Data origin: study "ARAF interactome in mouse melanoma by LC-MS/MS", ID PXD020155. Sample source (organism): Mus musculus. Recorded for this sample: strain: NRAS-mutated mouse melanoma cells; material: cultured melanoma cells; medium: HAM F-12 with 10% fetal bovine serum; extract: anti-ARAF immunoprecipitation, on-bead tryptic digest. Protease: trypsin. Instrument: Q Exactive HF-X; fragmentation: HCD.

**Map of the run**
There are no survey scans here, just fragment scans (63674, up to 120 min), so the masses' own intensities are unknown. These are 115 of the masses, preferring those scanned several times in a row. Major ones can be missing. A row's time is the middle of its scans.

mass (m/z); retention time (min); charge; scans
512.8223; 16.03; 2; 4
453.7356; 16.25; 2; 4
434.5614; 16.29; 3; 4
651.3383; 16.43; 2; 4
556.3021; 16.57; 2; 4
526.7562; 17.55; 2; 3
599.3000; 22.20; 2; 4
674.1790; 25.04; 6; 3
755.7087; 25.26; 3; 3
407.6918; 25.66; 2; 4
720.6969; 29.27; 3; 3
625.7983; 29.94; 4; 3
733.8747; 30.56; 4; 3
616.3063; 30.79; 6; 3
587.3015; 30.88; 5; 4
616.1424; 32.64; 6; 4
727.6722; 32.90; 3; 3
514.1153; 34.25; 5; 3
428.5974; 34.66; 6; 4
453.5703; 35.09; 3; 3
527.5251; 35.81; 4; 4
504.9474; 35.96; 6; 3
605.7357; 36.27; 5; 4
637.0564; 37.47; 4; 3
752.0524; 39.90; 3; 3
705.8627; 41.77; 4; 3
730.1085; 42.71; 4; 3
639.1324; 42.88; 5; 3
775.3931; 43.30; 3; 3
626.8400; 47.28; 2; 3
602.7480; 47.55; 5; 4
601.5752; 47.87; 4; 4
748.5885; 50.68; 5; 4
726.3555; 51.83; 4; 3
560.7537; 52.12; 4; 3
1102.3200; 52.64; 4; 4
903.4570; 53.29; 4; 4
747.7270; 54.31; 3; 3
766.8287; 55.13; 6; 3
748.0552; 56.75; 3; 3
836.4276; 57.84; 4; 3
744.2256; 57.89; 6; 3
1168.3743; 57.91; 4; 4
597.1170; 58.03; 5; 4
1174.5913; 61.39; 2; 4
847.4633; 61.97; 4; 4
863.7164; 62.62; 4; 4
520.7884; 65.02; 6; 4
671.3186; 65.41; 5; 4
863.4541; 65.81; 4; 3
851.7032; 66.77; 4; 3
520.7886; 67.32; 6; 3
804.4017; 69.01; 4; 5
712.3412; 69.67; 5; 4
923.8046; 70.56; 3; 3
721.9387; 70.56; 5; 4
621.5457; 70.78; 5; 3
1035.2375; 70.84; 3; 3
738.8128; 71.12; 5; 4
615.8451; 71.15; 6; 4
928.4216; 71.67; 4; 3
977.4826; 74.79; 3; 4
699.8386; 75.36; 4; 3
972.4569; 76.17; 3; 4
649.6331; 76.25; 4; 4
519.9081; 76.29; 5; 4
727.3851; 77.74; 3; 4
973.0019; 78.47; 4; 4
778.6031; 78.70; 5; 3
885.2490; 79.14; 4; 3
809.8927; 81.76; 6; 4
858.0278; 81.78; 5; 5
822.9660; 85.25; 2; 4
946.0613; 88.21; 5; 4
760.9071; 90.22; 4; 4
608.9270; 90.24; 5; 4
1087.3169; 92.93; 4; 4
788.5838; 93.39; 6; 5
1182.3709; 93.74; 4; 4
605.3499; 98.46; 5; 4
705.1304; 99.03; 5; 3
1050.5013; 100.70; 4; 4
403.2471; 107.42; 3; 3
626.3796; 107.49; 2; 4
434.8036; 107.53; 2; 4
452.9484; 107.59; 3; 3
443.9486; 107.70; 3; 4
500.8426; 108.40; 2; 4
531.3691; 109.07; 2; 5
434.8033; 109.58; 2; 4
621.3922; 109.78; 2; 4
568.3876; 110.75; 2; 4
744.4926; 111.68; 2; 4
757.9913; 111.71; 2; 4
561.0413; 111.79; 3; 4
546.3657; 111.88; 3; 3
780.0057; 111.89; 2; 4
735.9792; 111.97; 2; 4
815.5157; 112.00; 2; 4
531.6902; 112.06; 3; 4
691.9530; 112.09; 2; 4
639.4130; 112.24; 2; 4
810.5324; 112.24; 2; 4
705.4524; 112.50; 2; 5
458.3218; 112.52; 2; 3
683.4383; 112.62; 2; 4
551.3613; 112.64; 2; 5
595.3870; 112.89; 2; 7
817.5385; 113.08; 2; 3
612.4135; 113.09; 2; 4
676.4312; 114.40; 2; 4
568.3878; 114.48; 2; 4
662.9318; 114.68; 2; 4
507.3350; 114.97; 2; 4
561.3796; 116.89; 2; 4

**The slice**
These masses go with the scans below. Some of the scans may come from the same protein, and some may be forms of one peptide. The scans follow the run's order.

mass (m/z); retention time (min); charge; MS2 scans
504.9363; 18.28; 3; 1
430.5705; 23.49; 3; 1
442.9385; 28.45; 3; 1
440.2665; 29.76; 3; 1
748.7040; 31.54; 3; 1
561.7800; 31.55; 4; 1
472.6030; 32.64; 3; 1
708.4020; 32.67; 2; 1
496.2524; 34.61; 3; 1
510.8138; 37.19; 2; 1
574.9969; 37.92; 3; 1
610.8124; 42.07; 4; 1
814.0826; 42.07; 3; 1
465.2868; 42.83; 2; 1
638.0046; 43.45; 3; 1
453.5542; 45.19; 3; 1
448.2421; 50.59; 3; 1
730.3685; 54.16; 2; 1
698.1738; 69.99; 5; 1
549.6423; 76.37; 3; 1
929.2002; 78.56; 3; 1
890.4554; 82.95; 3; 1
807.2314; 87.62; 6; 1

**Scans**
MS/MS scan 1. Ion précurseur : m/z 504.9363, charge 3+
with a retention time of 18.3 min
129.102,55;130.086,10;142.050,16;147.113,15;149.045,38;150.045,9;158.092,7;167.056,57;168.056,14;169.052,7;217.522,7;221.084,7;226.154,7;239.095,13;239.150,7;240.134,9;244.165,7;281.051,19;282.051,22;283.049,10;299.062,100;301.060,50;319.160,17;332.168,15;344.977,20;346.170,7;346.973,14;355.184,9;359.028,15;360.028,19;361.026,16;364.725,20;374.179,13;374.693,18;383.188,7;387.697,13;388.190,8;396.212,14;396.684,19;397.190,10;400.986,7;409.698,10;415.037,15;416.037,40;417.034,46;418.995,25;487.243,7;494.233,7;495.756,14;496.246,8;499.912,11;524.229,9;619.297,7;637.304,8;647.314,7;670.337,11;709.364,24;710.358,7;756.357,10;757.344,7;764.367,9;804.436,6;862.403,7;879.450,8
Explained peaks: 147.113 -> y1+ +K | 709.364 -> y6+ | 355.184 -> y6++ | 804.436 -> b7+ | 129.102 -> y1-H2O+ | 130.086 -> y1-NH3+
ID: KIRTSSMPEQAHK (prob. 0.60)
Source protein: Lon protease homolog 2, peroxisomal (Lonp2, Q9DBN5), if the peptide is right

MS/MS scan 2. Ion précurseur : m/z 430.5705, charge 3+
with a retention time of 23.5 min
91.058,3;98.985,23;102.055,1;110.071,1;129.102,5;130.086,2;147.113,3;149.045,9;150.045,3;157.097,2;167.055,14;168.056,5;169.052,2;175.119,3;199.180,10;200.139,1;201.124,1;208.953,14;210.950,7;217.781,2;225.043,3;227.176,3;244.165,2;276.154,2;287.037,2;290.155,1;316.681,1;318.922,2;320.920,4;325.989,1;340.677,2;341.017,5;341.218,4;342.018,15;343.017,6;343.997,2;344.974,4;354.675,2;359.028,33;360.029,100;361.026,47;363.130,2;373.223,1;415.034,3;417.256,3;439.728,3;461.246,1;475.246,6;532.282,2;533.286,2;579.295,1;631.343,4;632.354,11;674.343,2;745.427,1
Explained peaks: 147.113 -> y1+ +K | 244.165 -> y2+ +P | 341.218 -> y3+ +P | 579.295 -> b5+ | 290.155 -> b5++ | 354.675 -> b6++ +E | 439.728 -> b8++ +LG | 475.246 -> b9++ +A | 129.102 -> y1-H2O+ | 130.086 -> y1-NH3+ | 102.055 -> E immonium | 110.071 -> H immonium
ID: LGRDHELGAPPK (prob. 0.90)
Source protein: Transcriptional adapter 3 (Tada3, Q8R0L9)

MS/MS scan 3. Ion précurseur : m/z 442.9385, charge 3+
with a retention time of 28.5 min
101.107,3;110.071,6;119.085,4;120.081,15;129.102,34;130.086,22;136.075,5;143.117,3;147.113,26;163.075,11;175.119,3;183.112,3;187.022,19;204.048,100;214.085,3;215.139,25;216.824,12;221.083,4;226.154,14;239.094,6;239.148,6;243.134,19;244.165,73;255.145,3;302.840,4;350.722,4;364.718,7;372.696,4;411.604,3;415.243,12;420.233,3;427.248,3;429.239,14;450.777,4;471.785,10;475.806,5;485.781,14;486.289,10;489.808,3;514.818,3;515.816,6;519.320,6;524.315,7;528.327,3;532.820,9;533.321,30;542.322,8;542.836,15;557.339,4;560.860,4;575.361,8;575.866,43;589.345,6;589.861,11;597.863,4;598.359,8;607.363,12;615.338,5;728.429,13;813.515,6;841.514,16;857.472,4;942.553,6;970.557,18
Explained peaks: 147.113 -> y1+ +K | 244.165 -> y2+ +P | 450.777 -> y7++ | 542.836 -> y9++ +IA | 607.363 -> y10++ +E | 243.134 -> b2+ +IE | 857.472 -> b7+ | 429.239 -> b7++ | 970.557 -> b8+ +L | 485.781 -> b8++ | 542.322 -> b9++ +I | 129.102 -> y1-H2O+ | 130.086 -> y1-NH3+ | 226.154 -> y2-H2O+ | 598.359 -> y10-H2O++ | 420.233 -> b7-H2O++ | 533.321 -> b9-H2O++ | 215.139 -> a2+ | 101.107 -> K immonium | 110.071 -> H immonium
ID: IEIAHRHLIPK (prob. 0.99)
Source protein: Lon protease homolog 2, peroxisomal (Lonp2, Q9DBN5)

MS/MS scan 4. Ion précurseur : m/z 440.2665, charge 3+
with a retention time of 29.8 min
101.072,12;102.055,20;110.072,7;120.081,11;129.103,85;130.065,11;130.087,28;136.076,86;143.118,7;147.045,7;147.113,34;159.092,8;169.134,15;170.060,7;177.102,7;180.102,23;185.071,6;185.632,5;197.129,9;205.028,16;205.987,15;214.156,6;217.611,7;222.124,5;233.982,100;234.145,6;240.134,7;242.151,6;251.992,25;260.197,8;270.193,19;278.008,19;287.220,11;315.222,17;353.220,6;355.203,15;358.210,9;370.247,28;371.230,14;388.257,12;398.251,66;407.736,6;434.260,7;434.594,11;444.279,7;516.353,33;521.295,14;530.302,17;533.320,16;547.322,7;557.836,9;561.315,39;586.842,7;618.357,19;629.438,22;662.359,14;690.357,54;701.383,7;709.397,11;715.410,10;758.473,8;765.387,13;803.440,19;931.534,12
Explained peaks: 147.113 -> y1+ +K | 260.197 -> y2+ +I | 388.257 -> y3+ +Q | 516.353 -> y4+ +K | 629.438 -> y5+ +I | 315.222 -> y5++ | 758.473 -> y6+ +E | 270.193 -> b2+ +RI | 398.251 -> b3+ +Q | 561.315 -> b4+ +Y | 690.357 -> b5+ +E | 803.440 -> b6+ +I | 931.534 -> b7+ +K | 530.302 -> b8++ +Q | 586.842 -> b9++ +I | 129.103 -> y1-H2O+ | 130.087 -> y1-NH3+ | 370.247 -> y3-H2O+ | 371.230 -> y3-NH3+ | 521.295 -> b8-H2O++ | 533.320 -> a4+ | 662.359 -> a5+ | 434.260 -> p-H2O+++ | 434.594 -> p-NH3+++ | 214.156 -> internal IQ-CO | 242.151 -> internal IQ | 101.072 -> Q immonium | 102.055 -> E immonium | 136.076 -> Y immonium
ID: RIQYEIKQIK (prob. 0.99)
Source protein: Metalloproteinase inhibitor 2 (Timp2, P25785)

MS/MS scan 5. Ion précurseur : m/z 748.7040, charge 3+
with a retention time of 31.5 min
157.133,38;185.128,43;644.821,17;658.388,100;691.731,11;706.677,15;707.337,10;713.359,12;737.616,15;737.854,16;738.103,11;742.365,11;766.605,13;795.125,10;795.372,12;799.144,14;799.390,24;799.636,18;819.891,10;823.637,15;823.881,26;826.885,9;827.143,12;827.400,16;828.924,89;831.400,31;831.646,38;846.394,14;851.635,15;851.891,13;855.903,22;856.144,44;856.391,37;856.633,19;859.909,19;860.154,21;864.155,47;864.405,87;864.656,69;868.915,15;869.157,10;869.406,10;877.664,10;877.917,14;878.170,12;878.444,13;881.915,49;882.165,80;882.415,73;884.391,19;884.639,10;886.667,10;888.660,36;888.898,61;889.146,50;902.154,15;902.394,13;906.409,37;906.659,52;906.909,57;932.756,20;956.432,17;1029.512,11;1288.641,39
Explained peaks: 1288.641 -> y12+ | 644.821 -> y12++ | 828.924 -> y16++ | 878.444 -> y17++ +V | 1029.512 -> y21++
ID: GEGGTSVPASLPGGSKEEEEKAK (prob. 0.60)
Source protein: Zinc finger protein 385A (Znf385a, Q8VD12), if the peptide is right

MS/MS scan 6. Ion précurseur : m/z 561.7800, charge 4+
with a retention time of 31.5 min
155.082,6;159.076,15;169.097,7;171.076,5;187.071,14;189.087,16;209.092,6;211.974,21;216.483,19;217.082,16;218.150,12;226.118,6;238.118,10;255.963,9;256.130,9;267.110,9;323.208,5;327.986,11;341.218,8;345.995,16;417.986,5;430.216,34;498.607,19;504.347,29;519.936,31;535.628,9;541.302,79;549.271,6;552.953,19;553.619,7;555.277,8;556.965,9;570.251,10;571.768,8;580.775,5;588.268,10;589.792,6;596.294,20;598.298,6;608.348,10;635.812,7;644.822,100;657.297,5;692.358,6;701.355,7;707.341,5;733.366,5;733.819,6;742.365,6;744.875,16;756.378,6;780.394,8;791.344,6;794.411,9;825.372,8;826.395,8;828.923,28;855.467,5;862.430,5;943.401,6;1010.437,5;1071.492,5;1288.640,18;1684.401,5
Explained peaks: 218.150 -> y2+ +AK | 733.366 -> y6+ | 596.294 -> y11++ | 1288.640 -> y12+ +P | 644.822 -> y12++ | 430.216 -> y12+++ | 701.355 -> y13++ +L | 744.875 -> y14++ +S | 780.394 -> y15++ +A | 828.923 -> y16++ +P | 552.953 -> y16+++ | 187.071 -> b2+ +GE | 588.268 -> b7+ | 756.378 -> b17++ | 635.812 -> y12-H2O++ | 692.358 -> y13-H2O++ | 570.251 -> b7-H2O+ | 825.372 -> b10-H2O+ | 159.076 -> a2+ | 155.082 -> internal PG | 169.097 -> internal PA | 171.076 -> internal TS-H2O | 189.087 -> internal TS | 238.118 -> internal PAS-H2O | 256.130 -> internal PAS
ID: GEGGTSVPASLPGGSKEEEEKAK (prob. 0.90)
Source protein: Zinc finger protein 385A (Znf385a, Q8VD12)

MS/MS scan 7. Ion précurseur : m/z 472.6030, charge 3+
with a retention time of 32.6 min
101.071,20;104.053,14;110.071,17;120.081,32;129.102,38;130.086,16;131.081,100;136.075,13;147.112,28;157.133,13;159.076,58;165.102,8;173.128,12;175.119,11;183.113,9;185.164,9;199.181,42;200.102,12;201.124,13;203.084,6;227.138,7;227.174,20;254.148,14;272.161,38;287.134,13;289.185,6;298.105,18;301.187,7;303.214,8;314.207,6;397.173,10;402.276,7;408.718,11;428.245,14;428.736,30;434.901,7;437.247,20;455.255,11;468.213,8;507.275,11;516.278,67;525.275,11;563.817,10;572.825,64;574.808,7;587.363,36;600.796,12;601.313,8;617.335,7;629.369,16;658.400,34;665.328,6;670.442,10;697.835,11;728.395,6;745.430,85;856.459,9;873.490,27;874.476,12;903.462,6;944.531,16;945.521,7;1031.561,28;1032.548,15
Explained peaks: 147.112 -> y1+ +K | 303.214 -> y2+ +R | 402.276 -> y3+ +V | 587.363 -> y5+ +AN | 658.400 -> y6+ +A | 745.430 -> y7+ +S | 873.490 -> y8+ +Q | 437.247 -> y8++ | 944.531 -> y9+ +A | 1031.561 -> y10+ +S | 516.278 -> y10++ | 572.825 -> y11++ +L | 629.369 -> y12++ +I | 159.076 -> b2+ +SA | 272.161 -> b3+ +I | 129.102 -> y1-H2O+ | 130.086 -> y1-NH3+ | 728.395 -> y7-NH3+ | 856.459 -> y8-NH3+ | 428.245 -> y8-H2O++ | 428.736 -> y8-NH3++ | 507.275 -> y10-H2O++ | 563.817 -> y11-H2O++ | 254.148 -> b3-H2O+ | 131.081 -> a2+ | 173.128 -> internal LS-CO | 183.113 -> internal LS-H2O | 199.181 -> internal IL-CO | 200.102 -> internal AQ | 201.124 -> internal LS | 227.174 -> internal IL | 287.134 -> internal SAQ | 314.207 -> internal ILS | 101.071 -> Q immonium
ID: SAILSAQSAANVRK (prob. 0.99)
Source protein: Calcineurin-binding protein cabin-1 (Cabin1, G3X8Q1)

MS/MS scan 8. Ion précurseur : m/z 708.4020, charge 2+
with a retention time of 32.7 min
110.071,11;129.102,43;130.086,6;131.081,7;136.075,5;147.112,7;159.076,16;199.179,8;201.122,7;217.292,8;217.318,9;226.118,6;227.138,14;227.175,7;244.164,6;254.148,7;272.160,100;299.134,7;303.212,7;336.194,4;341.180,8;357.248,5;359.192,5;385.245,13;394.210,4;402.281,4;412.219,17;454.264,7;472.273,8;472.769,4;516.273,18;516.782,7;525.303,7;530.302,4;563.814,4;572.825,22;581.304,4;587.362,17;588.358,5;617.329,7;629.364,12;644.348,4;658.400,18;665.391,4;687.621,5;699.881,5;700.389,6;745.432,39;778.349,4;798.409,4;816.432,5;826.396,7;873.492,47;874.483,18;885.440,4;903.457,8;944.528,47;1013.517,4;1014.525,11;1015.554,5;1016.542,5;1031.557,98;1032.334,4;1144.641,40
Same neutral mass as scan 7, at another charge and at about the same time. The peaks in common include scan 7's y5+, y6+, y7+, y8+, y9+, y10+, y11++ and y12++.
Explained peaks: 147.112 -> y1+ +K | 303.212 -> y2+ +R | 402.281 -> y3+ +V | 587.362 -> y5+ +AN | 658.400 -> y6+ +A | 745.432 -> y7+ +S | 873.492 -> y8+ +Q | 944.528 -> y9+ +A | 472.769 -> y9++ | 1031.557 -> y10+ +S | 1144.641 -> y11+ +L | 572.825 -> y11++ | 629.364 -> y12++ +I | 159.076 -> b2+ +SA | 272.160 -> b3+ +I | 385.245 -> b4+ +L | 472.273 -> b5+ +S | 1014.525 -> b11+ | 129.102 -> y1-H2O+ | 130.086 -> y1-NH3+ | 563.814 -> y11-H2O++ | 254.148 -> b3-H2O+ | 454.264 -> b5-H2O+ | 525.303 -> b6-H2O+ | 131.081 -> a2+ | 244.164 -> a3+ | 357.248 -> a4+ | 699.881 -> p-NH3++ | 199.179 -> internal IL-CO | 201.122 -> internal LS | 227.175 -> internal IL | 700.389 -> p-NH3++ isotope
ID: SAILSAQSAANVRK (prob. 0.99)
Source protein: Calcineurin-binding protein cabin-1 (Cabin1, G3X8Q1)

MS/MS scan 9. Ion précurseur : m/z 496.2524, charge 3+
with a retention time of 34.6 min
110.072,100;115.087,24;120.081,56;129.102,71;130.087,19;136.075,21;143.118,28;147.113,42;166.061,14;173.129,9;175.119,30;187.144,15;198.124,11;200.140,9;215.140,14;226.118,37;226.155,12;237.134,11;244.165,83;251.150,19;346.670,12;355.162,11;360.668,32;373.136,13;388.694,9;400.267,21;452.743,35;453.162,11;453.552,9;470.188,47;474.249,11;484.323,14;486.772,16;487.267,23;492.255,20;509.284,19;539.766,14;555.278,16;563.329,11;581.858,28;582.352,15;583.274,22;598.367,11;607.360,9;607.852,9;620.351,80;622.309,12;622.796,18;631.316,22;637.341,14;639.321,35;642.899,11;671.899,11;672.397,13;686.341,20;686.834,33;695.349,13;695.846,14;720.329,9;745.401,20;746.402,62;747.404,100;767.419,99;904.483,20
Explained peaks: 147.113 -> y1+ +K | 400.267 -> y3+ +PR | 563.329 -> y4+ +Y | 620.351 -> y5+ +G | 767.419 -> y6+ +F | 904.483 -> y7+ +H | 452.743 -> y7++ | 509.284 -> y8++ +I | 631.316 -> y10++ +ED | 695.349 -> y11++ +Q | 226.118 -> b2+ +PQ | 355.162 -> b3+ +E | 470.188 -> b4+ +D | 583.274 -> b5+ +I | 720.329 -> b6+ +H | 360.668 -> b6++ | 129.102 -> y1-H2O+ | 130.087 -> y1-NH3+ | 622.309 -> y10-H2O++ | 686.341 -> y11-H2O++ | 686.834 -> y11-NH3++ | 453.162 -> b4-NH3+ | 198.124 -> a2+ | 555.278 -> a5+ | 251.150 -> internal IH | 373.136 -> internal QED | 474.249 -> internal GYPR | 110.072 -> H immonium | 120.081 -> F immonium | 136.075 -> Y immonium | 695.846 -> y11++ isotope
ID: PQEDIHFGYPRK (prob. 0.98)
Source protein: Melan-A (Mlana, Q2TA50)

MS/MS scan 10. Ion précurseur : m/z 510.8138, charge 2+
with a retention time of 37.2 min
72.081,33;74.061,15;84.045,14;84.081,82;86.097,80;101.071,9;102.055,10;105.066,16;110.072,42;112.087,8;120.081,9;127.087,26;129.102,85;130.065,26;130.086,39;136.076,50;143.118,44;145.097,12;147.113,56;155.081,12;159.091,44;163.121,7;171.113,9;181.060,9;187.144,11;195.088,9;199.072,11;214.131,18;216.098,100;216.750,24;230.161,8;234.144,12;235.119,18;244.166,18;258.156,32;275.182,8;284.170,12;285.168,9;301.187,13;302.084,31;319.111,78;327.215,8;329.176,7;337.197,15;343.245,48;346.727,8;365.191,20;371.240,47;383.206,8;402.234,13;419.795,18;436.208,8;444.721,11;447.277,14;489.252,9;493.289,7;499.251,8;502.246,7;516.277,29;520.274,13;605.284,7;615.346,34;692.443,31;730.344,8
Explained peaks: 147.113 -> y1+ +K | 692.443 -> y6+ | 346.727 -> y6++ | 216.098 -> b2+ +SQ | 329.176 -> b3+ +I | 129.102 -> y1-H2O+ | 130.086 -> y1-NH3+ | 199.072 -> b2-NH3+ | 301.187 -> a3+ | 72.081 -> V immonium | 84.045 -> Q-NH3 immonium | 84.081 -> K-NH3 immonium | 86.097 -> L/I immonium | 101.071 -> Q immonium | 110.072 -> H immonium
ID: SQIPHIVVK (prob. 0.90)
Source protein: Mediator of RNA polymerase II transcription subunit 17 (Med17, Q8VCD5)

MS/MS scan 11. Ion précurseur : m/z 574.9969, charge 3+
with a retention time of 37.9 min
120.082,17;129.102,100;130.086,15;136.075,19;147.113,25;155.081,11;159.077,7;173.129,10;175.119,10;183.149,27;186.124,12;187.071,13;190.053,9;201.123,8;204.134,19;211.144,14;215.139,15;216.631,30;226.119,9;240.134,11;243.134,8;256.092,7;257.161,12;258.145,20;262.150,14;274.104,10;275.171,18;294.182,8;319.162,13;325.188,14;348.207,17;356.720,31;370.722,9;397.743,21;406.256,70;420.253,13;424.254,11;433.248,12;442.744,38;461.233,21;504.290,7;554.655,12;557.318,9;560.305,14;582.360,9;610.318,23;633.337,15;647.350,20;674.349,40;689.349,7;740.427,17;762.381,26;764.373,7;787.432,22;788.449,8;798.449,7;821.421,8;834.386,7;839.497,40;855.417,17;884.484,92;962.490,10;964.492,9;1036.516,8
Explained peaks: 147.113 -> y1+ +K | 275.171 -> y2+ +Q | 461.233 -> y4+ +AD | 560.305 -> y5+ +V | 674.349 -> y6+ +N | 787.432 -> y7+ +L | 884.484 -> y8+ +P | 442.744 -> y8++ | 258.145 -> b2+ +KE | 740.427 -> b7+ | 370.722 -> b7++ | 839.497 -> b8+ +V | 420.253 -> b8++ | 129.102 -> y1-H2O+ | 130.086 -> y1-NH3+ | 257.161 -> y2-H2O+ | 240.134 -> b2-H2O+ | 610.318 -> b6-NH3+ | 325.188 -> internal PLN | 424.254 -> internal VPLN
ID: KESKGPIVPLNVADQK (prob. 0.99)
Source protein: Solute carrier family 12 member 2 (Slc12a2, P55012)

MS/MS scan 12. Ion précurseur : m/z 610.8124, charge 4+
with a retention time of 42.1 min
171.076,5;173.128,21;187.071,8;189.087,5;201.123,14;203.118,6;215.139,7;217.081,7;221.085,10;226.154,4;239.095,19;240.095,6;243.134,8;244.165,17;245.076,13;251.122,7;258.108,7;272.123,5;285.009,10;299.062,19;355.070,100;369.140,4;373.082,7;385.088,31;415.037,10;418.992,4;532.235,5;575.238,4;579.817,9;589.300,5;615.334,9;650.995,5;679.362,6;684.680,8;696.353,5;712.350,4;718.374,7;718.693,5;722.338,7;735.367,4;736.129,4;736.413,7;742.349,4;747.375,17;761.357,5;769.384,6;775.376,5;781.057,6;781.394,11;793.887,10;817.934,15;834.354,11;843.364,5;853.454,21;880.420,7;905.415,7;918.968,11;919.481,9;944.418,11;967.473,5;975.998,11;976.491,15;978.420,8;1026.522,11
Explained peaks: 244.165 -> y2+ +PK | 579.817 -> y11++ | 615.334 -> y12++ +A | 817.934 -> y15++ +YNK | 853.454 -> y16++ +A | 975.998 -> y18++ +NM | 650.995 -> y18+++ | 1026.522 -> y19++ +T | 684.680 -> y19+++ | 747.375 -> y21+++ +ST | 781.057 -> y22+++ +T | 201.123 -> b2+ +VT | 226.154 -> y2-H2O+ | 967.473 -> y18-NH3++ | 173.128 -> a2+ | 272.123 -> internal SSP | 781.394 -> y22+++ isotope
ID: VTSTTNMAYNKAPRPFGSVSSPK (prob. 0.99)
Source protein: PDZ and LIM domain protein 5 (Pdlim5, Q8CI51)

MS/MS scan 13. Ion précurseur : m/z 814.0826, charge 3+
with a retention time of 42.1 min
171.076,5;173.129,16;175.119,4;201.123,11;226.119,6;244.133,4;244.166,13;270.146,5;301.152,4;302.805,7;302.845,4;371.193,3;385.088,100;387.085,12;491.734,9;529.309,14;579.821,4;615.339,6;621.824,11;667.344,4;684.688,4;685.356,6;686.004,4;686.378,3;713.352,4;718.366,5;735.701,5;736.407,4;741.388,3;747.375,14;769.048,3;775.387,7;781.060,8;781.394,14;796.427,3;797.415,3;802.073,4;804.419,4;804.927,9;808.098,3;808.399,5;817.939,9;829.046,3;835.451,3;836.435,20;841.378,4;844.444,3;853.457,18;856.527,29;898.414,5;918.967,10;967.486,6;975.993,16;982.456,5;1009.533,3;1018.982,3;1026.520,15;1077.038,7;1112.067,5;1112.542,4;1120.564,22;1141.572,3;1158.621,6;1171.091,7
The same neutral mass as scan 12, at another charge and at about the same time. Recurring here: scan 12's y11++, y12++, y15++, y16++, y18++, y19++, y21+++ and y22+++.
Explained peaks: 244.166 -> y2+ +PK | 1158.621 -> y11+ | 579.821 -> y11++ | 615.339 -> y12++ +A | 736.407 -> y14++ +NK | 817.939 -> y15++ +Y | 853.457 -> y16++ +A | 975.993 -> y18++ +NM | 1026.520 -> y19++ +T | 1077.038 -> y20++ +T | 718.366 -> y20+++ | 1120.564 -> y21++ +S | 747.375 -> y21+++ | 1171.091 -> y22++ +T | 781.060 -> y22+++ | 201.123 -> b2+ +VT | 918.967 -> b17++ | 844.444 -> y16-H2O++ | 967.486 -> y18-NH3++ | 1112.067 -> y21-NH3++ | 270.146 -> b3-H2O+ | 371.193 -> b4-H2O+ | 173.129 -> a2+ | 808.399 -> p-NH3+++ | 781.394 -> y22+++ isotope
ID: VTSTTNMAYNKAPRPFGSVSSPK (prob. 0.99)
Source protein: PDZ and LIM domain protein 5 (Pdlim5, Q8CI51)

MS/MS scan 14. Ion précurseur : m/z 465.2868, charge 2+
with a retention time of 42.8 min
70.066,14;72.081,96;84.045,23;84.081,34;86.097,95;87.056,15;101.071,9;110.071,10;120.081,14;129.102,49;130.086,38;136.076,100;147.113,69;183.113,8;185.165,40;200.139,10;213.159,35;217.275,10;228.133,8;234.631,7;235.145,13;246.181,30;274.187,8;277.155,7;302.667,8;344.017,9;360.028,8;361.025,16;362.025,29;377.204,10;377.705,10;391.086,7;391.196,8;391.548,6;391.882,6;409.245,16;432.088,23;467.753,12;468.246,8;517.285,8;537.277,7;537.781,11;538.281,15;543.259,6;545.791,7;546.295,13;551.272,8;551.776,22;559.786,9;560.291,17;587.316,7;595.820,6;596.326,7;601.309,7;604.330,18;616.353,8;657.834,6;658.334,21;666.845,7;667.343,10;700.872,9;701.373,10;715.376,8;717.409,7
Explained peaks: 147.113 -> y1+ +K | 604.330 -> y6+ | 302.667 -> y6++ | 717.409 -> y7+ +I | 213.159 -> b2+ +LV | 129.102 -> y1-H2O+ | 130.086 -> y1-NH3+ | 185.165 -> a2+ | 70.066 -> P immonium | 72.081 -> V immonium | 84.081 -> K-NH3 immonium | 86.097 -> L/I immonium
ID: LVIPSATTK (prob. 0.90)
Source protein: Calcineurin-binding protein cabin-1 (Cabin1, G3X8Q1)

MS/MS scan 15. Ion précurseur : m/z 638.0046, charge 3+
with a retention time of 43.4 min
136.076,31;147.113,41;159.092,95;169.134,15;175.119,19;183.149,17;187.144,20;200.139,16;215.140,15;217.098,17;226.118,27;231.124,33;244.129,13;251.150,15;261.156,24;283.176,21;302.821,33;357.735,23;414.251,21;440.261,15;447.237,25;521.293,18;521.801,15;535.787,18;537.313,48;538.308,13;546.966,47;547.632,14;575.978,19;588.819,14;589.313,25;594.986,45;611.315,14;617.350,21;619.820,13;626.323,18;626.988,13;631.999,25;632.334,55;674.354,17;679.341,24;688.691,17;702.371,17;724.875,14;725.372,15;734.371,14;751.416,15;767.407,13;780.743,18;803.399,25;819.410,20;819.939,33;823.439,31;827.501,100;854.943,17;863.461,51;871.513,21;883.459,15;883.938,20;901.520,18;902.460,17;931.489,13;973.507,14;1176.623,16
Explained peaks: 147.113 -> y1+ +K | 261.156 -> y2+ +N | 447.237 -> y3+ +W | 674.354 -> y5+ +VQ | 803.399 -> y6+ +E | 931.489 -> y7+ +K | 751.416 -> y12++ | 819.939 -> y13++ +H | 546.966 -> y13+++ | 863.461 -> y14++ +S | 575.978 -> y14+++ | 619.820 -> b10++ | 883.459 -> b14++ | 244.129 -> y2-NH3+ | 854.943 -> y14-NH3++ | 611.315 -> b10-NH3++ | 724.875 -> b12-NH3++ | 631.999 -> p-H2O+++ | 632.334 -> p-NH3+++ | 159.092 -> W immonium | 725.372 -> b12-NH3++ isotope
ID: WSHLRGPFKEVQWNK (prob. 0.99)
Source protein: Mediator of RNA polymerase II transcription subunit 17 (Med17, Q8VCD5)

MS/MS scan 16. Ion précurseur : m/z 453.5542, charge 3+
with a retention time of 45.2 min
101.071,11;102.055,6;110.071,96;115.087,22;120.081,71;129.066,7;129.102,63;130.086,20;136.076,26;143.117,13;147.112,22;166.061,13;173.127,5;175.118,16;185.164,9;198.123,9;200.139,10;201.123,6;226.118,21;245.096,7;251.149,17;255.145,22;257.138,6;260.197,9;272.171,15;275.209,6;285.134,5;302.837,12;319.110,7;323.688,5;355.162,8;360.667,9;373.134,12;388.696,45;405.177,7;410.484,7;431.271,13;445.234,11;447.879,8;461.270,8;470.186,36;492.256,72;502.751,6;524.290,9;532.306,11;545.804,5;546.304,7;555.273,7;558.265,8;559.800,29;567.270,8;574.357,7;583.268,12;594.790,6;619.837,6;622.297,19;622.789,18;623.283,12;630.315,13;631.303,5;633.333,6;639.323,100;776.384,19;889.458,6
Compared with scan 9, the neutral mass is about 128.09 Da lighter. The peaks in common include scan 9's b2+, b3+, b4+, b5+ and b6++. Shifted by that mass, divided by the ion's charge: that scan's y3+ to 272.171 (y2+ here), y5+ to 492.256 (y4+ here), y6+ to 639.323 (y5+ here), y7+ to 776.384 (y6+ here), y7++ to 388.696 (y6++ here).
Explained peaks: 175.118 -> y1+ +R | 272.171 -> y2+ +P | 492.256 -> y4+ +GY | 639.323 -> y5+ +F | 776.384 -> y6+ +H | 388.696 -> y6++ | 889.458 -> y7+ +I | 445.234 -> y7++ | 502.751 -> y8++ +D | 567.270 -> y9++ +E | 631.303 -> y10++ +Q | 226.118 -> b2+ +PQ | 355.162 -> b3+ +E | 470.186 -> b4+ +D | 583.268 -> b5+ +I | 360.667 -> b6++ +H | 255.145 -> y2-NH3+ | 622.297 -> y5-NH3+ | 558.265 -> y9-H2O++ | 622.789 -> y10-NH3++ | 198.123 -> a2+ | 555.273 -> a5+ | 447.879 -> p-NH3+++ | 251.149 -> internal IH | 257.138 -> internal HF-CO | 285.134 -> internal HF | 373.134 -> internal QED | 101.071 -> Q immonium | 102.055 -> E immonium | 110.071 -> H immonium | 120.081 -> F immonium | 136.076 -> Y immonium
ID: PQEDIHFGYPR (prob. 0.99)
Source protein: Melan-A (Mlana, Q2TA50)

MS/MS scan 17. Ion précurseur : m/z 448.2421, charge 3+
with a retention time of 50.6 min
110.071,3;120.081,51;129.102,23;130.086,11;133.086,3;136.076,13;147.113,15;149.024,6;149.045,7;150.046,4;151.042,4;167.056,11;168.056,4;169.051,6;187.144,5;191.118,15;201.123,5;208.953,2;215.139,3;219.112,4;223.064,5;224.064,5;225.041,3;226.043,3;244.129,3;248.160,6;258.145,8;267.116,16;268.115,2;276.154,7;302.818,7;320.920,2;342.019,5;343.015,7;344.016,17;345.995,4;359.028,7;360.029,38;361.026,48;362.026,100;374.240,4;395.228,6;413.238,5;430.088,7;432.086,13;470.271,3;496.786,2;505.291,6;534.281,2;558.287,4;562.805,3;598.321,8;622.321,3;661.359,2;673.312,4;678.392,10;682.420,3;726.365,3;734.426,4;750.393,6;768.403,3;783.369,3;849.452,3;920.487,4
Explained peaks: 147.113 -> y1+ +K | 276.154 -> y2+ +E | 505.291 -> y8++ | 562.805 -> y9++ +D | 598.321 -> y10++ +A | 219.112 -> b2+ +FA | 726.365 -> b6+ | 534.281 -> b9++ +LLD | 129.102 -> y1-H2O+ | 130.086 -> y1-NH3+ | 258.145 -> y2-H2O+ | 191.118 -> a2+ | 110.071 -> H immonium | 120.081 -> F immonium
ID: FADVRHLLDEK (prob. 0.99)
Source protein: Nuclear cap-binding protein subunit 3 (Ncbp3, Q8BZR9)

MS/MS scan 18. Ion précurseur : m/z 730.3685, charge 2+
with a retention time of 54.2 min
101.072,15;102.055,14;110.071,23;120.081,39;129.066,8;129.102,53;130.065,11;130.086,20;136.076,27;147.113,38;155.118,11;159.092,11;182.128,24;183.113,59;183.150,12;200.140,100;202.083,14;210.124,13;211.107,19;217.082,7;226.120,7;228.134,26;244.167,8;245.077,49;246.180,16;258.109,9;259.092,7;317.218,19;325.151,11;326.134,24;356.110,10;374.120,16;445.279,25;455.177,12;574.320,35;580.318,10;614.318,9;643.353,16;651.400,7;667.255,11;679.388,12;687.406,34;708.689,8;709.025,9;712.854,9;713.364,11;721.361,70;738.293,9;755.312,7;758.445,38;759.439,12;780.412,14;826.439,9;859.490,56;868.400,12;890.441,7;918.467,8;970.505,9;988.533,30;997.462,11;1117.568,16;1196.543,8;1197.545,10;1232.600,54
Explained peaks: 147.113 -> y1+ +K | 246.180 -> y2+ +V | 317.218 -> y3+ +A | 445.279 -> y4+ +Q | 574.320 -> y5+ +E | 687.406 -> y6+ +L | 758.445 -> y7+ +A | 859.490 -> y8+ +T | 988.533 -> y9+ +E | 1117.568 -> y10+ +E | 1232.600 -> y11+ +D | 228.134 -> b2+ +QV | 129.102 -> y1-H2O+ | 130.086 -> y1-NH3+ | 210.124 -> b2-H2O+ | 211.107 -> b2-NH3+ | 325.151 -> b3-H2O+ | 326.134 -> b3-NH3+ | 455.177 -> b4-NH3+ | 868.400 -> b8-H2O+ | 1196.543 -> b11-H2O+ | 101.072 -> a1+ | 200.140 -> a2+ | 721.361 -> p-H2O++ | 217.082 -> internal DE-CO | 245.077 -> internal DE | 258.109 -> internal EQ | 259.092 -> internal EE | 356.110 -> internal DEE-H2O | 374.120 -> internal DEE | 102.055 -> E immonium | 1197.545 -> b11-H2O+ isotope
ID: QVDEETALEQAVK (prob. 0.99)
Source protein: Calcineurin-binding protein cabin-1 (Cabin1, G3X8Q1)

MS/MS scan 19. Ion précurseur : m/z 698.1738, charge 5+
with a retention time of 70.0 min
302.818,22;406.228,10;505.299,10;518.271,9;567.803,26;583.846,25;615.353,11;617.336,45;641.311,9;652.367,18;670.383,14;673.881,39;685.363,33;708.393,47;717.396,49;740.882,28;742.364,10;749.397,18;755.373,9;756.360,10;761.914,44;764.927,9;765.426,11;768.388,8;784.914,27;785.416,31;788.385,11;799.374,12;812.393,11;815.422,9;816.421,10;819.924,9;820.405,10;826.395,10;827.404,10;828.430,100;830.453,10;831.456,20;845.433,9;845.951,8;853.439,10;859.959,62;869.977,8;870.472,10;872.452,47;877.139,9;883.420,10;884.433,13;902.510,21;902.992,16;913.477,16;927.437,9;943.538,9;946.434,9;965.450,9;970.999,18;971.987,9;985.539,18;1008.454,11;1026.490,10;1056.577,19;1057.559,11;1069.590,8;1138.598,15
Explained peaks: 685.363 -> y12++ | 749.397 -> y13++ +Q | 784.914 -> y14++ +A | 828.430 -> y15++ +S | 913.477 -> y17++ +GI | 970.999 -> y18++ +D | 518.271 -> b10++ | 567.803 -> b11++ +V | 617.336 -> b12++ +V | 673.881 -> b13++ +L | 717.396 -> b14++ +S | 831.456 -> b16++ +ID | 859.959 -> b17++ +G | 740.882 -> y13-NH3++ | 819.924 -> y15-NH3++ | 902.510 -> b9-H2O+ | 708.393 -> b14-H2O++ | 764.927 -> b15-H2O++ | 765.426 -> b15-NH3++ | 785.416 -> y14++ isotope
ID: ASQAHVRIGDVVLSIDGISAQGMTHLEAQNKIK (prob. 0.90)
Source protein: PDZ and LIM domain protein 5 (Pdlim5, Q8CI51)

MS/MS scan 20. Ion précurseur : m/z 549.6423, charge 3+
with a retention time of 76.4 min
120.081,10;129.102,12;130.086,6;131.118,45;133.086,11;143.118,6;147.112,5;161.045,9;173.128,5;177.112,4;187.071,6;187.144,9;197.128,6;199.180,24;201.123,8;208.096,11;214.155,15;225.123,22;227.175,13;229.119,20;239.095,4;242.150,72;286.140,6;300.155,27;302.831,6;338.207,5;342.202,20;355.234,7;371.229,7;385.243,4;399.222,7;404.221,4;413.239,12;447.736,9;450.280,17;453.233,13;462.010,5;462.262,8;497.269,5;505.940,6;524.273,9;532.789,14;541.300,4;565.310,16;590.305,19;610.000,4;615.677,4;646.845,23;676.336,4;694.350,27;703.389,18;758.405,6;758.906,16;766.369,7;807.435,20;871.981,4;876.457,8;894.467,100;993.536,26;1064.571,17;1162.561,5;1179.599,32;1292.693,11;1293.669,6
Explained peaks: 147.112 -> y1+ +K | 450.280 -> y3+ +RF | 565.310 -> y4+ +D | 694.350 -> y5+ +E | 807.435 -> y6+ +L | 404.221 -> y6++ | 894.467 -> y7+ +S | 447.736 -> y7++ | 993.536 -> y8+ +V | 497.269 -> y8++ | 1064.571 -> y9+ +A | 532.789 -> y9++ | 1179.599 -> y10+ +D | 590.305 -> y10++ | 1292.693 -> y11+ +L | 646.845 -> y11++ | 703.389 -> y12++ +I | 242.150 -> b2+ +LQ | 355.234 -> b3+ +I | 129.102 -> y1-H2O+ | 130.086 -> y1-NH3+ | 676.336 -> y5-H2O+ | 876.457 -> y7-H2O+ | 524.273 -> y9-NH3++ | 1162.561 -> y10-NH3+ | 758.405 -> y13-H2O++ | 758.906 -> y13-NH3++ | 225.123 -> b2-NH3+ | 338.207 -> b3-NH3+ | 214.155 -> a2+ | 173.128 -> internal SL-CO | 187.071 -> internal DA | 199.180 -> internal IL-CO | 201.123 -> internal SL | 227.175 -> internal IL | 229.119 -> internal LD | 286.140 -> internal DAV | 300.155 -> internal LDA | 342.202 -> internal ILD | 371.229 -> internal AVSL | 399.222 -> internal LDAV | 413.239 -> internal ILDA | 120.081 -> F immonium
ID: LQILDAVSLEDRFK (prob. 0.99)
Source protein: Lon protease homolog 2, peroxisomal (Lonp2, Q9DBN5)

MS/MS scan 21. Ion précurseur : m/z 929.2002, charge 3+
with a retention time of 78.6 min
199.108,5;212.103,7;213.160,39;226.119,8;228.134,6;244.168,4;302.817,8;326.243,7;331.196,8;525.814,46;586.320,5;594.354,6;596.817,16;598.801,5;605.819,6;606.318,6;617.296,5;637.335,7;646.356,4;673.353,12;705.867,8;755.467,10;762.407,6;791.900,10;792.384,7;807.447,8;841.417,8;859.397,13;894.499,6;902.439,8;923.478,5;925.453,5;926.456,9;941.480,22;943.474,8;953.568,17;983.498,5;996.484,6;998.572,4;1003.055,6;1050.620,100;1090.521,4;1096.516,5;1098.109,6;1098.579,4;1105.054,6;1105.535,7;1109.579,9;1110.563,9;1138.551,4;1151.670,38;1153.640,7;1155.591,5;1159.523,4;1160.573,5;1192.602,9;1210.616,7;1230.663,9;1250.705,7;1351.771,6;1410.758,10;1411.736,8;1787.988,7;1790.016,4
Explained peaks: 244.168 -> y2+ +PK | 331.196 -> y3+ +S | 755.467 -> y7+ | 953.568 -> y9+ +PT | 1050.620 -> y10+ +P | 525.814 -> y10++ | 1151.670 -> y11+ +T | 1351.771 -> y13+ +TV | 1787.988 -> y17+ | 894.499 -> y17++ | 1230.663 -> y24++ | 213.160 -> b2+ +LV | 326.243 -> b3+ +I | 998.572 -> b10+ | 199.108 -> internal TP | 586.320 -> internal PSATTK
ID: LVIPSATTKSPPEITVTPPTPTLLSPK (prob. 0.90)
Source protein: Calcineurin-binding protein cabin-1 (Cabin1, G3X8Q1)

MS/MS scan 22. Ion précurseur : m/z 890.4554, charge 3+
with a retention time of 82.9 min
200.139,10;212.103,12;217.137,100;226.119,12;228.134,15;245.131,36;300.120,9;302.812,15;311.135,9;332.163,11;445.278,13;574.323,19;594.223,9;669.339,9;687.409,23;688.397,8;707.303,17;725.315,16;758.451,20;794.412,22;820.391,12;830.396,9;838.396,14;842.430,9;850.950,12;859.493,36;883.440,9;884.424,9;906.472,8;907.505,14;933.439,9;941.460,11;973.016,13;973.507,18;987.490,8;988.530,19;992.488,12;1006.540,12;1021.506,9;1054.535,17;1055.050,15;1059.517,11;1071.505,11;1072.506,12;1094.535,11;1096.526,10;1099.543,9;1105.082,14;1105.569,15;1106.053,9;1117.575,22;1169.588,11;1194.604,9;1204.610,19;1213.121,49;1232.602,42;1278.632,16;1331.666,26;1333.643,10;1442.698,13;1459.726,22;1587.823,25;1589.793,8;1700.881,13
Against scan 18, this peptide measures about 1209.62 Da heavier. Shared peaks include that scan's y4+, y5+, y6+, y7+, y8+, y9+, y10+ and y11+.
Explained peaks: 445.278 -> y4+ | 574.323 -> y5+ +E | 687.409 -> y6+ +L | 758.451 -> y7+ +A | 859.493 -> y8+ +T | 988.530 -> y9+ +E | 1117.575 -> y10+ +E | 1232.602 -> y11+ +D | 1331.666 -> y12+ +V | 1459.726 -> y13+ +Q | 1587.823 -> y14+ +K | 794.412 -> y14++ | 1700.881 -> y15+ +I | 850.950 -> y15++ | 907.505 -> y16++ +L | 973.016 -> y17++ +M | 1054.535 -> y18++ +Y | 1105.082 -> y19++ +T | 1169.588 -> y20++ +E | 1213.121 -> y21++ +S | 1278.632 -> y22++ +M | 245.131 -> b2+ +IM | 332.163 -> b3+ +S | 725.315 -> b6+ +ETY | 1099.543 -> y10-H2O+ | 1442.698 -> y13-NH3+ | 842.430 -> y15-NH3++ | 1204.610 -> y21-NH3++ | 707.303 -> b6-H2O+ | 217.137 -> a2+ | 200.139 -> internal QV-CO | 228.134 -> internal QV
ID: IMSETYMLIKQVDEETALEQAVK (prob. 0.99)
Source protein: Calcineurin-binding protein cabin-1 (Cabin1, G3X8Q1)

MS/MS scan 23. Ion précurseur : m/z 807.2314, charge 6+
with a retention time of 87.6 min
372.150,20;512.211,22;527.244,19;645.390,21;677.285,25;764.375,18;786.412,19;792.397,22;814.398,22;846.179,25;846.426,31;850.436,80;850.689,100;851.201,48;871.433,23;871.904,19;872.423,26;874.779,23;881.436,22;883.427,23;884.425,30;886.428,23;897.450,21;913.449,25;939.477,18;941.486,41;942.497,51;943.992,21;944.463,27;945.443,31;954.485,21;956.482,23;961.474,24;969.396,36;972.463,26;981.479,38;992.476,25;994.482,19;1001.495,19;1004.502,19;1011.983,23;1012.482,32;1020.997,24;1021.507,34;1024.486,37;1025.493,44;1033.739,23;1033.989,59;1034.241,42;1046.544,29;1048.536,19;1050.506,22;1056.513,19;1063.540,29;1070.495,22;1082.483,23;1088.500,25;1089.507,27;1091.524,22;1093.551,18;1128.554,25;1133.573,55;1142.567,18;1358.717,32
Explained peaks: none made
ID: no peptide assigned

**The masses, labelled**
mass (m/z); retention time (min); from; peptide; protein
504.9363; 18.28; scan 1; KIRTSSMPEQAHK (uncertain); Lonp2, if the peptide is right
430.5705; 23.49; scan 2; LGRDHELGAPPK; Tada3
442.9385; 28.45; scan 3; IEIAHRHLIPK; Lonp2
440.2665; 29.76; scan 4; RIQYEIKQIK; Timp2
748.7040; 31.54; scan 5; GEGGTSVPASLPGGSKEEEEKAK (uncertain); Znf385a, if the peptide is right
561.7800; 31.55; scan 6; GEGGTSVPASLPGGSKEEEEKAK; Znf385a
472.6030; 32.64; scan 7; SAILSAQSAANVRK; Cabin1
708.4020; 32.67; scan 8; SAILSAQSAANVRK; Cabin1
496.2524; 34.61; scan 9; PQEDIHFGYPRK; Mlana
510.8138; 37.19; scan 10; SQIPHIVVK; Med17
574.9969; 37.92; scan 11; KESKGPIVPLNVADQK; Slc12a2
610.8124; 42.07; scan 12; VTSTTNMAYNKAPRPFGSVSSPK; Pdlim5
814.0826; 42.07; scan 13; VTSTTNMAYNKAPRPFGSVSSPK; Pdlim5
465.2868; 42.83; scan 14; LVIPSATTK; Cabin1
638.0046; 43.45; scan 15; WSHLRGPFKEVQWNK; Med17
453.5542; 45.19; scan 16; PQEDIHFGYPR; Mlana
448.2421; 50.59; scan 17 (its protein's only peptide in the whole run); FADVRHLLDEK; Ncbp3 (rests on one peptide)
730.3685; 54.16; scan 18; QVDEETALEQAVK; Cabin1
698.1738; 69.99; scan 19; ASQAHVRIGDVVLSIDGISAQGMTHLEAQNKIK; Pdlim5
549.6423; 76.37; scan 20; LQILDAVSLEDRFK; Lonp2
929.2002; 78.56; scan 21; LVIPSATTKSPPEITVTPPTPTLLSPK; Cabin1
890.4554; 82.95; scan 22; IMSETYMLIKQVDEETALEQAVK; Cabin1
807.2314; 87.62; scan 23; not assigned; -

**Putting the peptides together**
- Scans 3 and 20: 2 peptides of Lon protease homolog 2, peroxisomal (Lonp2, Q9DBN5). These scans cover residues 199-212 and 519-529 of its 852 residues. Scan 1 may belong here too.
- Scans 7, 8, 14, 18, 21 and 22: 5 peptides of Calcineurin-binding protein cabin-1 (Cabin1, G3X8Q1). These scans cover residues 1885-1907, 2102-2128 and 2141-2154 of its 2187 residues.
- Scans 9 and 16: 2 peptides of Melan-A (Mlana, Q2TA50). These scans cover residues 2-13 of its 113 residues.
- Scans 10 and 15: 2 peptides of Mediator of RNA polymerase II transcription subunit 17 (Med17, Q8VCD5). These scans cover residues 318-326 and 613-627 of its 649 residues.
- Scans 12, 13 and 19: 2 peptides of PDZ and LIM domain protein 5 (Pdlim5, Q8CI51). These scans cover residues 39-71 and 117-139 of its 591 residues.